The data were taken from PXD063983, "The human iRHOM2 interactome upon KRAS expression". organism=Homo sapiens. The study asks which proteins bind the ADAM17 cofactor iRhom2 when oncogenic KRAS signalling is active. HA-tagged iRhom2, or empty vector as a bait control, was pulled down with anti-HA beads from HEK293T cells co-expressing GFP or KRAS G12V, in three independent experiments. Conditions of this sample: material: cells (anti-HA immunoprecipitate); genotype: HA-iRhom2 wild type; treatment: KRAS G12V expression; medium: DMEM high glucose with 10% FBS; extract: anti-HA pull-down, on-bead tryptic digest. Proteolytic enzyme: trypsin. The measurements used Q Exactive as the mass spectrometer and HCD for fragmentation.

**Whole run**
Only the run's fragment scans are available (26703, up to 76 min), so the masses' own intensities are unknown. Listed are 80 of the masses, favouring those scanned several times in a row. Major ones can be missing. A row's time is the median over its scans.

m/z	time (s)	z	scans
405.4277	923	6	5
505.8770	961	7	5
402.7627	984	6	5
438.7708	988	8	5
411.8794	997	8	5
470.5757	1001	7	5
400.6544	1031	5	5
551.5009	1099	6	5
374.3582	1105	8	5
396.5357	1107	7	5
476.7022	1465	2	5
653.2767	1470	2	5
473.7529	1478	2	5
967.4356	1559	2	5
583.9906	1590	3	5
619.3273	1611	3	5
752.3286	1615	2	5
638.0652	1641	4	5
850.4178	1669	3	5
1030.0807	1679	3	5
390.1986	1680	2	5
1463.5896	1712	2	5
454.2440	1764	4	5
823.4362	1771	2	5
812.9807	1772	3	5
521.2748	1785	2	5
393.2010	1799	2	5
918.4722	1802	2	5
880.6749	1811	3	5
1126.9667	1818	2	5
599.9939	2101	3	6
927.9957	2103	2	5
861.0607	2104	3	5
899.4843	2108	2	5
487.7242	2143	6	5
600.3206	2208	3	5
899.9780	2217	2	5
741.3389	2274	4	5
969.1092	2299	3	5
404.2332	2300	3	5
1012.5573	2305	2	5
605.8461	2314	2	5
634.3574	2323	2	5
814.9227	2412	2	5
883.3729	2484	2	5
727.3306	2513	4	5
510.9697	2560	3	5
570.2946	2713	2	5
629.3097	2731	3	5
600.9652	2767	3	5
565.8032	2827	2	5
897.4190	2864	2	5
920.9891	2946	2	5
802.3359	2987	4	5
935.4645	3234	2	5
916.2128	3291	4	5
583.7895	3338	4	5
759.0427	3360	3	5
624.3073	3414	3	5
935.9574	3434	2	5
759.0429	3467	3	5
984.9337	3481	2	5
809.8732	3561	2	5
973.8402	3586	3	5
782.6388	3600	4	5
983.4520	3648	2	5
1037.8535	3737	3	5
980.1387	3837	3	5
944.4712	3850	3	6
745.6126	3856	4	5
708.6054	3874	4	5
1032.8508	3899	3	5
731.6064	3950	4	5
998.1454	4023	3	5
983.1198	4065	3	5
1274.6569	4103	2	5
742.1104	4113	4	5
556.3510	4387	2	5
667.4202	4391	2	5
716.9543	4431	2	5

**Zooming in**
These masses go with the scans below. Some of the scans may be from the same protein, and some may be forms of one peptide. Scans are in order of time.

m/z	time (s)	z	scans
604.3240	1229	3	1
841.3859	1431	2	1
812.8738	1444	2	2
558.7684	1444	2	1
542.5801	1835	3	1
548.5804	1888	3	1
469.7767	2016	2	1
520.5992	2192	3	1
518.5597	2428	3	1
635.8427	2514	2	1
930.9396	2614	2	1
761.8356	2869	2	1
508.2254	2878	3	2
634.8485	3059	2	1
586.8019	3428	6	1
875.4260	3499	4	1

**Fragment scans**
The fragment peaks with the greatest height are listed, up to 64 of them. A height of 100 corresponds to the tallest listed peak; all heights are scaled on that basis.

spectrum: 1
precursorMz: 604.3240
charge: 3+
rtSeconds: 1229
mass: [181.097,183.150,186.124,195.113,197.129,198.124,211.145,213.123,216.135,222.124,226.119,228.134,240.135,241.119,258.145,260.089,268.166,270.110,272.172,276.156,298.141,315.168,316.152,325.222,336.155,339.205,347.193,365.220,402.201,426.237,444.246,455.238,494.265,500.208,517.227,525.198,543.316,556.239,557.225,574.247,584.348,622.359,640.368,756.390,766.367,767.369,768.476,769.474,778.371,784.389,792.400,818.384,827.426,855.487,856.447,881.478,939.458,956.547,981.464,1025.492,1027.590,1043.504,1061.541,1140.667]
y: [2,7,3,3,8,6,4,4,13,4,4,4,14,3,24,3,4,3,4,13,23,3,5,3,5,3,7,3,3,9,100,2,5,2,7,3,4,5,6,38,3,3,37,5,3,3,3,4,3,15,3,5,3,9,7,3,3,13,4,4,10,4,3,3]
Candidate: KEGSDGPLATSKPVPAEK, probability 99%
Peaks accounted for: [(183.15, "int. PL-CO"), (197.13, "int. PV"), (198.12, "int. SK-H2O"), (211.15, "int. PL"), (216.14, "int. SK"), (240.14, "b2-H2O"), (241.12, "b2-NH3"), (258.15, "b2"), (260.09, "int. GSD"), (268.17, "int. GPL"), (270.11, "int. DGP"), (276.16, "y2"), (298.14, "b3-NH3"), (315.17, "b3"), (325.22, "int. KPV"), (336.16, "b7 2+"), (339.21, "int. GPLA"), (347.19, "y3"), (365.22, "int. PVPA"), (402.20, "b4"), (426.24, "y4-H2O"), (444.25, "y4"), (494.27, "int. PVPAE"), (500.21, "b5-NH3"), (517.23, "b5"), (543.32, "y5"), (556.24, "b6-H2O"), (557.23, "b6-NH3"), (574.25, "b6"), (622.36, "y6-H2O"), (640.37, "y6"), (756.39, "a8"), (766.37, "b8-H2O"), (767.37, "b8-NH3"), (768.48, "y7"), (784.39, "b8"), (855.49, "y8"), (939.46, "b10-NH3"), (956.55, "y9"), (1025.49, "b11-H2O"), (1027.59, "y10"), (1043.50, "b11"), (1140.67, "y11")]

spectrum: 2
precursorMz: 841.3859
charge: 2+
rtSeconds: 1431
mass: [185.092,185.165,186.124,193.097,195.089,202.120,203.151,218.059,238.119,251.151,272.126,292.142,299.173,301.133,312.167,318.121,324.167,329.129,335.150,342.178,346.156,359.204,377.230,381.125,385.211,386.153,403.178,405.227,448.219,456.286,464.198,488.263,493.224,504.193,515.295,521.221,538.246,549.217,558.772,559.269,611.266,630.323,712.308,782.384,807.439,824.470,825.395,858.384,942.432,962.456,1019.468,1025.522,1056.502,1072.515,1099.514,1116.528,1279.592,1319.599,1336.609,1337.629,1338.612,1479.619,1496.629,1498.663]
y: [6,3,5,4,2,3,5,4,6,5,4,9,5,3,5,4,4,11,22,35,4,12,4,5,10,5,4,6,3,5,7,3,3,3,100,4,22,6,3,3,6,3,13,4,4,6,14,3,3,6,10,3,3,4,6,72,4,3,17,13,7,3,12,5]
Candidate: (+57.02)-KC(+57.02)GYPGHLTFEC(+57.02)R, probability 65%; alternatively K(+57.02)C(+57.02)GYPGHLTFEC(+57.02)R, probability 20%
Same sequence; the site is what is uncertain.
Fragments explained for the first candidate: [(186.12, "b1"), (195.09, "int. GH"), (218.06, "int. C(+57.02)G"), (251.15, "int. HL"), (292.14, "int. PGH"), (318.12, "y2-NH3"), (329.13, "b2-NH3"), (335.15, "y2"), (346.16, "b2"), (381.13, "int. C(+57.02)GY"), (386.15, "b3-NH3"), (403.18, "b3"), (405.23, "int. PGHL"), (464.20, "y3"), (549.22, "b4-NH3"), (558.77, "y9 2+"), (559.27, "y9 2+ isotope"), (611.27, "y4"), (712.31, "y5"), (825.40, "y6"), (962.46, "y7"), (1019.47, "y8"), (1099.51, "y9-NH3"), (1116.53, "y9"), (1279.59, "y10"), (1319.60, "y11-NH3"), (1336.61, "y11"), (1479.62, "y12-NH3"), (1496.63, "y12")]

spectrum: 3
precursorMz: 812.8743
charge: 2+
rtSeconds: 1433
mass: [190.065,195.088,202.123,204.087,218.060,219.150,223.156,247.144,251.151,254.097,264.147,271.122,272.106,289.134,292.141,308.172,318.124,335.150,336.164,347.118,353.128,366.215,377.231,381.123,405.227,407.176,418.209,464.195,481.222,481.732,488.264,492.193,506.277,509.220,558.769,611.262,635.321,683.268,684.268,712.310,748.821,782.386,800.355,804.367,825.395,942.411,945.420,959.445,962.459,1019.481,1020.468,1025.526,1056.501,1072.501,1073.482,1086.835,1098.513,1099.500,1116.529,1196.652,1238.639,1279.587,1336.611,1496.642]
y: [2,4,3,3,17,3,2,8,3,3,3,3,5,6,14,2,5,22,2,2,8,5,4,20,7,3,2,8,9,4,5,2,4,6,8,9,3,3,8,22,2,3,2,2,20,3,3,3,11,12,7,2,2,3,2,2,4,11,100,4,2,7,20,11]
Candidate: KC(+57.02)GYPGHLTFEC(+57.02)R, probability 99%
Peaks accounted for: [(190.07, "int. C(+57.02)G-CO"), (195.09, "int. GH"), (218.06, "int. C(+57.02)G"), (223.16, "int. HL-CO"), (251.15, "int. HL"), (271.12, "b2-H2O"), (272.11, "b2-NH3"), (289.13, "b2"), (292.14, "int. PGH"), (308.17, "int. GHL"), (318.12, "y2-NH3"), (335.15, "y2"), (381.12, "int. C(+57.02)GY"), (405.23, "int. PGHL"), (464.20, "y3"), (481.22, "a4"), (481.73, "y7 2+"), (492.19, "b4-NH3"), (506.28, "int. PGHLT"), (509.22, "b4"), (558.77, "y9 2+"), (611.26, "y4"), (712.31, "y5"), (748.82, "y12 2+"), (800.36, "b7"), (804.37, "precursor-NH3 2+"), (825.40, "y6"), (945.42, "y7-NH3"), (962.46, "y7"), (1019.48, "y8"), (1098.51, "y9-H2O"), (1099.50, "y9-NH3"), (1116.53, "y9"), (1279.59, "y10"), (1336.61, "y11"), (1496.64, "y12")]

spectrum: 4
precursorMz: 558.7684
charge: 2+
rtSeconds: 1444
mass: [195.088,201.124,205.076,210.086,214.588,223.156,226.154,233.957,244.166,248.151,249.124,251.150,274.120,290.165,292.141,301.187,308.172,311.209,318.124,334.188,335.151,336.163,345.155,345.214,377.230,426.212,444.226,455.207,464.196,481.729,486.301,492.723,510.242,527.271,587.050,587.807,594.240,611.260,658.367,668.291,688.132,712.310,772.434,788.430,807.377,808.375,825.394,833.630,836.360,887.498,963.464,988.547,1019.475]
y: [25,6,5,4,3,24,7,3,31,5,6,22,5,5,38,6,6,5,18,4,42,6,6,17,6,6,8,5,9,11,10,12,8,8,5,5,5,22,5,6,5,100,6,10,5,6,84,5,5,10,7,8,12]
Compared with scan 3, this peptide measures about 508.21 Da lighter. Recurring here: scan 3's y2, y3, y4, y5, y6, y7 2+ and y8. Shifted by that mass: scan 3's b7 to 292.14 (b3 here).
Candidate: PGHLTFEC(+57.02)R, probability 99%
Peaks accounted for: [(195.09, "int. GH"), (223.16, "int. HL-CO"), (249.12, "int. TF"), (251.15, "int. HL"), (292.14, "b3"), (308.17, "int. GHL"), (318.12, "y2-NH3"), (335.15, "y2"), (464.20, "y3"), (481.73, "y7 2+"), (510.24, "y8 2+"), (594.24, "y4-NH3"), (611.26, "y4"), (712.31, "y5"), (807.38, "y6-H2O"), (808.38, "y6-NH3"), (825.39, "y6"), (1019.48, "y8")]

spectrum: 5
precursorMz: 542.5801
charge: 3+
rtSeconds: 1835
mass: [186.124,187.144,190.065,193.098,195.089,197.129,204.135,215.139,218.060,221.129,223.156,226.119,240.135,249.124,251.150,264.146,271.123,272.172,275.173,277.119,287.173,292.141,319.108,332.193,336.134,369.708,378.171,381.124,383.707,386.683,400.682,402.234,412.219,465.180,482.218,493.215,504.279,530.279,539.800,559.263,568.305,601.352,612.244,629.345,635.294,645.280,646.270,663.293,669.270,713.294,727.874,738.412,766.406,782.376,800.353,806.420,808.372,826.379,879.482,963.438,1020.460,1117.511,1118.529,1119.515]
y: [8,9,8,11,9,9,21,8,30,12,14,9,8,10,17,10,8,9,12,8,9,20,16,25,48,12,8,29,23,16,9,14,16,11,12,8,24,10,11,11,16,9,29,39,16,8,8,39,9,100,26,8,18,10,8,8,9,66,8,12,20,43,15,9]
Candidate: KC(+57.02)GYPGHLTFEC(+57.02)R(+0.98), probability 50%
Peaks accounted for: [(187.14, "int. LT-CO"), (190.07, "int. C(+57.02)G-CO"), (195.09, "int. GH"), (197.13, "int. LT-H2O"), (215.14, "int. LT"), (218.06, "int. C(+57.02)G"), (221.13, "int. TF-CO"), (223.16, "int. HL-CO"), (249.12, "int. TF"), (251.15, "int. HL"), (271.12, "b2-H2O"), (277.12, "int. FE"), (292.14, "int. PGH"), (319.11, "y2-NH3"), (336.13, "y2"), (381.12, "int. C(+57.02)GY"), (400.68, "b7 2+"), (465.18, "y3"), (482.22, "y7 2+"), (559.26, "y9 2+"), (612.24, "y4"), (645.28, "b6-H2O"), (646.27, "b6-NH3"), (663.29, "b6"), (713.29, "y5"), (800.35, "b7"), (808.37, "y6-H2O"), (826.38, "y6"), (963.44, "y7"), (1020.46, "y8"), (1117.51, "y9")]

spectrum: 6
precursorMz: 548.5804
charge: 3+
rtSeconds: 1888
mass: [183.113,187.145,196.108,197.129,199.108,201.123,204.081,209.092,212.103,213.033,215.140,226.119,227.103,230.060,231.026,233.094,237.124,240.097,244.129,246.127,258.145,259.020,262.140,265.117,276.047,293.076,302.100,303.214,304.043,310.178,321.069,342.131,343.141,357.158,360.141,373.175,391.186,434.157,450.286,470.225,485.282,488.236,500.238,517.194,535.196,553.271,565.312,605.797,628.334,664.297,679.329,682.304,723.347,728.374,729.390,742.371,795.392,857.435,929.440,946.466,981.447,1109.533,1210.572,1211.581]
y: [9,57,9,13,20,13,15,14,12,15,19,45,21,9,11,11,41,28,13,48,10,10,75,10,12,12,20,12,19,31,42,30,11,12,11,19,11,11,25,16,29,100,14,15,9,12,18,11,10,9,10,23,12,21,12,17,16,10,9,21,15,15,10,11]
Candidate: no reliable match

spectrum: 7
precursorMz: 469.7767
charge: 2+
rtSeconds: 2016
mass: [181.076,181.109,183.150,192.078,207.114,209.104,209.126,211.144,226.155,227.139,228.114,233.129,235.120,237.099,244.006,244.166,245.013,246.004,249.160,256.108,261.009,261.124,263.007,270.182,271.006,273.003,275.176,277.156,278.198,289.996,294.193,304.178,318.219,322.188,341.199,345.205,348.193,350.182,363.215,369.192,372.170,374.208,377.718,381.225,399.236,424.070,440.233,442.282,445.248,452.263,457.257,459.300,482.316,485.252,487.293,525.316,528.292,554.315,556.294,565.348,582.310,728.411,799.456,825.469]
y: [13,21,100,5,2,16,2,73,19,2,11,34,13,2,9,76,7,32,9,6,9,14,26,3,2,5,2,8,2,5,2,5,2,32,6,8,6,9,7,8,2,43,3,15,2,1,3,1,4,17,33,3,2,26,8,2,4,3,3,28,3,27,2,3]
Candidate: (+26.02)-LAYIAHPK, probability 90%
Peaks accounted for: [(181.11, "int. AH-CO"), (183.15, "a2"), (209.10, "int. AH"), (211.14, "b2"), (226.16, "y2-H2O"), (227.14, "y2-NH3"), (235.12, "int. HP"), (244.17, "y2"), (249.16, "int. YI-CO"), (277.16, "int. YI"), (322.19, "int. IAH"), (348.19, "int. AYI"), (363.22, "y3-H2O"), (374.21, "b3"), (381.23, "y3"), (452.26, "y4"), (459.30, "a4"), (485.25, "int. YIAH"), (487.29, "b4"), (565.35, "y5"), (728.41, "y6"), (799.46, "y7")]

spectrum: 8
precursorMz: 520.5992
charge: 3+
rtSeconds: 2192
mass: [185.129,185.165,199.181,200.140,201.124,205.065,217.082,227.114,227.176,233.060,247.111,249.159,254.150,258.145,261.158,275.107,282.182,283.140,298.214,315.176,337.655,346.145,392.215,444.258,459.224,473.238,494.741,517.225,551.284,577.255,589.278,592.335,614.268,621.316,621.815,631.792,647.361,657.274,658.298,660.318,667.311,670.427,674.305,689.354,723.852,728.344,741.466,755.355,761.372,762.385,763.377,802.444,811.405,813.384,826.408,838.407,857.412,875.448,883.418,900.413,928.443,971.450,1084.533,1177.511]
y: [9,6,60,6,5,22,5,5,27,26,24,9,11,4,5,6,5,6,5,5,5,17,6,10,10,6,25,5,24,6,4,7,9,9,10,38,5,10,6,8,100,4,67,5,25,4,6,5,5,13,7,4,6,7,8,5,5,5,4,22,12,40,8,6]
Candidate: no confident match

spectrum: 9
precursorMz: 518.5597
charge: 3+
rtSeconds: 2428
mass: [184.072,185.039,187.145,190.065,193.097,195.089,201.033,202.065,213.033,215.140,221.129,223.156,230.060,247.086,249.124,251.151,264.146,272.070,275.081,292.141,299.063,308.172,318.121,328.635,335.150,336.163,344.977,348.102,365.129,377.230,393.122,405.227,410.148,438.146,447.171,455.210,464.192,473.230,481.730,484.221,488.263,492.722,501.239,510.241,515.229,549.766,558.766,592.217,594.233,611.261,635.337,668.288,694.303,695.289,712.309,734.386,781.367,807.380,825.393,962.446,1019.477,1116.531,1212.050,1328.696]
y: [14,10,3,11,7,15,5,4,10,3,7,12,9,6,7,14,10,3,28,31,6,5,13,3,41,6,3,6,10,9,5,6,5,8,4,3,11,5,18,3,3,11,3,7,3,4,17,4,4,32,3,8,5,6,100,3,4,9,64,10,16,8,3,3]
Relative to scan 3, the neutral mass is about 71.08 Da lighter. The peaks in common include that scan's y4, y5, y6, y7, y7 2+, y8, y9 and y9 2+. Moved by the same mass: scan 3's b4 to 438.15 (b3 here).
Candidate: (+57.02)-C(+57.02)GYPGHLTFEC(+57.02)R, probability 75%
Peaks accounted for: [(187.15, "int. LT-CO"), (190.07, "a1"), (195.09, "int. GH"), (215.14, "int. LT"), (221.13, "int. TF-CO"), (223.16, "int. HL-CO"), (247.09, "a2"), (249.12, "int. TF"), (251.15, "int. HL"), (275.08, "b2"), (292.14, "int. PGH"), (308.17, "int. GHL"), (318.12, "y2-NH3"), (335.15, "y2"), (405.23, "int. PGHL"), (410.15, "a3"), (438.15, "b3"), (464.19, "y3"), (481.73, "y7 2+"), (501.24, "y8-H2O 2+"), (510.24, "y8 2+"), (549.77, "y9-H2O 2+"), (558.77, "y9 2+"), (592.22, "b5"), (594.23, "y4-NH3"), (611.26, "y4"), (694.30, "y5-H2O"), (695.29, "y5-NH3"), (712.31, "y5"), (807.38, "y6-H2O"), (825.39, "y6"), (962.45, "y7"), (1019.48, "y8"), (1116.53, "y9")]

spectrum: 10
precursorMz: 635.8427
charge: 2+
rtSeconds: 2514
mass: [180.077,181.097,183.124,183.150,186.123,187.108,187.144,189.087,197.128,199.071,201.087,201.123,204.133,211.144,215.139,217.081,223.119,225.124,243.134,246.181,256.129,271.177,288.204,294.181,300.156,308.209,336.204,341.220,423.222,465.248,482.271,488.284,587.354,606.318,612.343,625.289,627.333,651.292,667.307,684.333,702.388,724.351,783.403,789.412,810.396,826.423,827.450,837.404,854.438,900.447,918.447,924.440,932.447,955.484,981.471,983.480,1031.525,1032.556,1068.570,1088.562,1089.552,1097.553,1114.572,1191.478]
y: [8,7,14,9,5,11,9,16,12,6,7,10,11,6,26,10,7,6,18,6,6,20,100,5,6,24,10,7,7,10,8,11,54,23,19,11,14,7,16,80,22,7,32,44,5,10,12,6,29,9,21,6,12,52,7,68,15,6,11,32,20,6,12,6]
Candidate: TDAWLPVAELR, probability 75%
Peaks accounted for: [(183.15, "int. LP-CO"), (189.09, "a2"), (197.13, "int. PV"), (199.07, "b2-H2O"), (201.09, "int. AE"), (211.14, "int. LP"), (215.14, "int. EL-CO"), (217.08, "b2"), (225.12, "int. EL-H2O"), (243.13, "int. EL"), (271.18, "y2-NH3"), (288.20, "y2"), (294.18, "y5 2+"), (300.16, "int. VAE"), (488.28, "y4"), (587.35, "y5"), (627.33, "precursor-NH3 2+"), (684.33, "b6"), (783.40, "b7"), (854.44, "b8"), (955.48, "a9"), (983.48, "b9")]

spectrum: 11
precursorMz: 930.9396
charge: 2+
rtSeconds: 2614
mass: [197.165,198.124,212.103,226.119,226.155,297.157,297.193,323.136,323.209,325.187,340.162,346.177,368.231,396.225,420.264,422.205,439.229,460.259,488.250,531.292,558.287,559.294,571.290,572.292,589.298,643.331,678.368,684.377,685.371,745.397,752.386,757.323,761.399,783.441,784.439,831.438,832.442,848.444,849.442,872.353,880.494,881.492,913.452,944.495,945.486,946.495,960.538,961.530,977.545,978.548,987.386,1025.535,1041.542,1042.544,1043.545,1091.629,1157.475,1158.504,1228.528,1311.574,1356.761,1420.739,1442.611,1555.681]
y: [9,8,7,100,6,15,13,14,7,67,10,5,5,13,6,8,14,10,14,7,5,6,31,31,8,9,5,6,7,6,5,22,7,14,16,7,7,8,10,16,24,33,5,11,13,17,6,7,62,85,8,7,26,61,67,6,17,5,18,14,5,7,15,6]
Candidate: KLLMM(+15.99)AGIDDC(+57.02)YTSAR, probability 50%; alternatively KLLM(+15.99)MAGIDDC(+57.02)YTSAR, probability 40%
Same sequence; the site is what is uncertain.
Fragments explained for the first candidate: [(757.32, "y6"), (761.40, "b7"), (872.35, "y7"), (987.39, "y8"), (1157.48, "y10"), (1228.53, "y11"), (1555.68, "y14-CH4SO")]

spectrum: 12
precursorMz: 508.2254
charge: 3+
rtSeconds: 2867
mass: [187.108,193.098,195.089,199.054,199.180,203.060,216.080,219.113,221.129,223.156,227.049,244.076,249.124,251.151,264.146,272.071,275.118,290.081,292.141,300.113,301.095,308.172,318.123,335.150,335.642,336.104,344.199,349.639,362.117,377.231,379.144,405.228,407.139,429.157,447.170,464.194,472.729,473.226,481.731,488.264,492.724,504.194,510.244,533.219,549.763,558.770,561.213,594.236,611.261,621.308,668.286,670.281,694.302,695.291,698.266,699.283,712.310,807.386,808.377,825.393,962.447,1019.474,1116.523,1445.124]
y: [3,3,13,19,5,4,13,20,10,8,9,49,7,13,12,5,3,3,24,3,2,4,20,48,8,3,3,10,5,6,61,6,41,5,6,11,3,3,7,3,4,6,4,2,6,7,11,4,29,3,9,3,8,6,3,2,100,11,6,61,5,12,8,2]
Candidate: no reliable match

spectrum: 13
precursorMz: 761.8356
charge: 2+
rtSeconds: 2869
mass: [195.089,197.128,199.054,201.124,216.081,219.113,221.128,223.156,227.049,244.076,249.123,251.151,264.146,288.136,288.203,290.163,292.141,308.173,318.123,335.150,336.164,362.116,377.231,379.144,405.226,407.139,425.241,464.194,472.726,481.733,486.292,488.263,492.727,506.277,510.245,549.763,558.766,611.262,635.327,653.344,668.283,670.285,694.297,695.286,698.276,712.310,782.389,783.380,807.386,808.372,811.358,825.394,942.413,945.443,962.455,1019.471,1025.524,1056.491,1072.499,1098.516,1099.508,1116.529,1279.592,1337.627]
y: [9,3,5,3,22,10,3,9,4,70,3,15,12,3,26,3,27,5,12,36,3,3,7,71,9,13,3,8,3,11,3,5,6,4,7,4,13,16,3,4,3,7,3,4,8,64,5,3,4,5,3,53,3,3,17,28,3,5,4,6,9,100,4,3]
Against scan 3, this peptide measures about 102.08 Da lighter. Recurring here: that scan's y5, y6, y7, y7 2+, y8, y9, y9 2+ and y10. Shifted by that mass: scan 3's b4 to 407.14 (b3 here), b7 to 698.28 (b6 here).
Candidate: (+26.02)-C(+57.02)GYPGHLTFEC(+57.02)R, probability 90%
Peaks accounted for: [(195.09, "int. GH"), (216.08, "a2"), (221.13, "int. TF-CO"), (223.16, "int. HL-CO"), (244.08, "b2"), (249.12, "int. TF"), (251.15, "int. HL"), (292.14, "int. PGH"), (308.17, "int. GHL"), (318.12, "y2-NH3"), (335.15, "y2"), (379.14, "a3"), (405.23, "int. PGHL"), (407.14, "b3"), (464.19, "y3"), (472.73, "y7-H2O 2+"), (481.73, "y7 2+"), (506.28, "int. PGHLT"), (510.25, "y8 2+"), (549.76, "y9-H2O 2+"), (558.77, "y9 2+"), (611.26, "y4"), (653.34, "int. PGHLTF"), (694.30, "y5-H2O"), (695.29, "y5-NH3"), (698.28, "b6"), (712.31, "y5"), (807.39, "y6-H2O"), (808.37, "y6-NH3"), (811.36, "b7"), (825.39, "y6"), (962.46, "y7"), (1019.47, "y8"), (1098.52, "y9-H2O"), (1099.51, "y9-NH3"), (1116.53, "y9"), (1279.59, "y10")]

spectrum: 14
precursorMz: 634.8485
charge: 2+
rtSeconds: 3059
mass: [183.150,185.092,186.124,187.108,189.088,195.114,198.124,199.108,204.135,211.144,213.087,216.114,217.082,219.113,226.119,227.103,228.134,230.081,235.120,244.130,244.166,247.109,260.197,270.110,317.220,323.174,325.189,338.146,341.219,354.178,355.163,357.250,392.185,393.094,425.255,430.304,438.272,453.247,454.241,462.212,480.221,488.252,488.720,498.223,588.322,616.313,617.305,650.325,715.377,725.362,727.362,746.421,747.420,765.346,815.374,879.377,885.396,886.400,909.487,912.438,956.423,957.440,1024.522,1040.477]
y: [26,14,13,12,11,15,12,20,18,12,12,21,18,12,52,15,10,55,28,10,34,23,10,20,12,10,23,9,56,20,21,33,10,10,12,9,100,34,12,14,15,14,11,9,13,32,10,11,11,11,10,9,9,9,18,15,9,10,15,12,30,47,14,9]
Candidate: no confident match

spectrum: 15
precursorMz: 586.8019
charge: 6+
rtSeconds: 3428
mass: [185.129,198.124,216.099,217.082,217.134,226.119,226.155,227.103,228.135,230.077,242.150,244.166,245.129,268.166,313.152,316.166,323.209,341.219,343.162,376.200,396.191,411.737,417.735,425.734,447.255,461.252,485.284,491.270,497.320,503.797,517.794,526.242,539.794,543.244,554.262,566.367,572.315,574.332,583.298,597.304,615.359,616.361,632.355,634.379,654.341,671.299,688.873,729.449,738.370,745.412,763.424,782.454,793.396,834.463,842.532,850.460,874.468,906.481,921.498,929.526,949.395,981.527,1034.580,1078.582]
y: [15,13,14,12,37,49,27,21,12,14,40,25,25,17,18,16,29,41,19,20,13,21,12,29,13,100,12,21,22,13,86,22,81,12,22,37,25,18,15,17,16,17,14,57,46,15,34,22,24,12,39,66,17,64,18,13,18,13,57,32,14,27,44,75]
Candidate: KPGYHAPVALLNDIPQSTEQYDPFAEHRPPK, probability 99%
Peaks accounted for: [(185.13, "int. AL"), (198.12, "int. PQ-CO"), (216.10, "int. QS"), (217.13, "int. PF-CO"), (226.12, "int. PQ"), (226.16, "b2"), (228.14, "int. LN"), (230.08, "int. ND"), (244.17, "y2"), (245.13, "int. PF"), (268.17, "int. APV"), (313.15, "int. PQS"), (316.17, "int. PFA"), (323.21, "y3-H2O"), (341.22, "y3"), (343.16, "int. LND"), (376.20, "b7 2+"), (417.74, "y7 2+"), (425.73, "b8 2+"), (461.25, "b9 2+"), (491.27, "y8 2+"), (497.32, "y4"), (517.79, "b10 2+"), (526.24, "int. PGYHA"), (539.79, "y9 2+"), (543.24, "int. PQSTE"), (572.32, "b16 3+"), (574.33, "b11 2+"), (583.30, "b5"), (597.30, "y10 2+"), (634.38, "y5"), (654.34, "b6"), (671.30, "int. PQSTEQ"), (688.87, "b13 2+"), (738.37, "int. PFAEHR"), (745.41, "b14 2+"), (763.42, "y6"), (834.46, "y7"), (850.46, "b8"), (921.50, "b9"), (981.53, "y8"), (1034.58, "b10"), (1078.58, "y9")]

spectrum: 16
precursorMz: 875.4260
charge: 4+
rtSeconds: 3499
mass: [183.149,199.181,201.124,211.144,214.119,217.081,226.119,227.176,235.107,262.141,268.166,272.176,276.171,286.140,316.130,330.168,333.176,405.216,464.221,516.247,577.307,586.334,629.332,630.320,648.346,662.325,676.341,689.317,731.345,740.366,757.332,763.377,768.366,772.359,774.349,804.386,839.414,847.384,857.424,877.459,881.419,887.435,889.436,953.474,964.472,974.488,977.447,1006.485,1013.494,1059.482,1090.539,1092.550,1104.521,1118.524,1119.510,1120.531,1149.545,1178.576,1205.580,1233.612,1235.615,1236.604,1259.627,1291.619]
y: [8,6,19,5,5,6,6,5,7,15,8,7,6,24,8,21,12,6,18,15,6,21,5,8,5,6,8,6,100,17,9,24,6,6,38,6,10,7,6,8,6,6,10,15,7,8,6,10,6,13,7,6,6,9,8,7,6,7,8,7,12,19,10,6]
Candidate: GIDFKEDGNILGHKLEYN(+0.98)YNSHNVYIMADK, probability 60%; alternatively GIDFKEDGNILGHKLEYNYN(+0.98)SHNVYIMADK, probability 10%
Same sequence; the site is what is uncertain.
Fragments explained for the first candidate: [(262.14, "y2"), (286.14, "b3"), (333.18, "y3"), (405.22, "int. FKE"), (464.22, "y4"), (577.31, "y5"), (630.32, "b12 2+"), (740.37, "y6"), (953.47, "y8"), (1090.54, "y9"), (1104.52, "b19 2+"), (1120.53, "y18 2+"), (1205.58, "y20 2+"), (1259.63, "b12"), (1291.62, "y11")]

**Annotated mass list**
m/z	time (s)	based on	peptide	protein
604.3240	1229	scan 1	KEGSDGPLATSKPVPAEK	SRPRA
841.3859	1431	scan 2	(+57.02)-KC(+57.02)GYPGHLTFEC(+57.02)R (site uncertain)	SREK1IP1
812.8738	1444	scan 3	KC(+57.02)GYPGHLTFEC(+57.02)R	SREK1IP1
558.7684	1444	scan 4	PGHLTFEC(+57.02)R	SREK1IP1
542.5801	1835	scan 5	KC(+57.02)GYPGHLTFEC(+57.02)R(+0.98) (only a guess)	SREK1IP1, if the peptide is right
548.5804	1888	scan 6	unknown	-
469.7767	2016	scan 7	(+26.02)-LAYIAHPK	RPL29
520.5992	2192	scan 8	unknown	-
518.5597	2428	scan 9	(+57.02)-C(+57.02)GYPGHLTFEC(+57.02)R (uncertain)	SREK1IP1, if the peptide is right
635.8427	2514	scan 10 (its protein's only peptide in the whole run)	TDAWLPVAELR (uncertain)	KBTBD13, if the peptide is right (rests on one peptide)
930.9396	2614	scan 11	KLLMM(+15.99)AGIDDC(+57.02)YTSAR (site uncertain)	RPS2
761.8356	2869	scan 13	(+26.02)-C(+57.02)GYPGHLTFEC(+57.02)R	SREK1IP1
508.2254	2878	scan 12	unknown	-
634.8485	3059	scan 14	unknown	-
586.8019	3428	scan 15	KPGYHAPVALLNDIPQSTEQYDPFAEHRPPK	SF3B1
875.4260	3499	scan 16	GIDFKEDGNILGHKLEYN(+0.98)YNSHNVYIMADK (uncertain)	GFP, if the peptide is right

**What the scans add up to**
- Scans 2, 3, 4 and 13: 3 peptides of Protein SREK1IP1 (SREK1IP1, Q8N9Q2). These scans cover residues 17-29 of its 155 residues. Scans 5 and 9 may belong here too.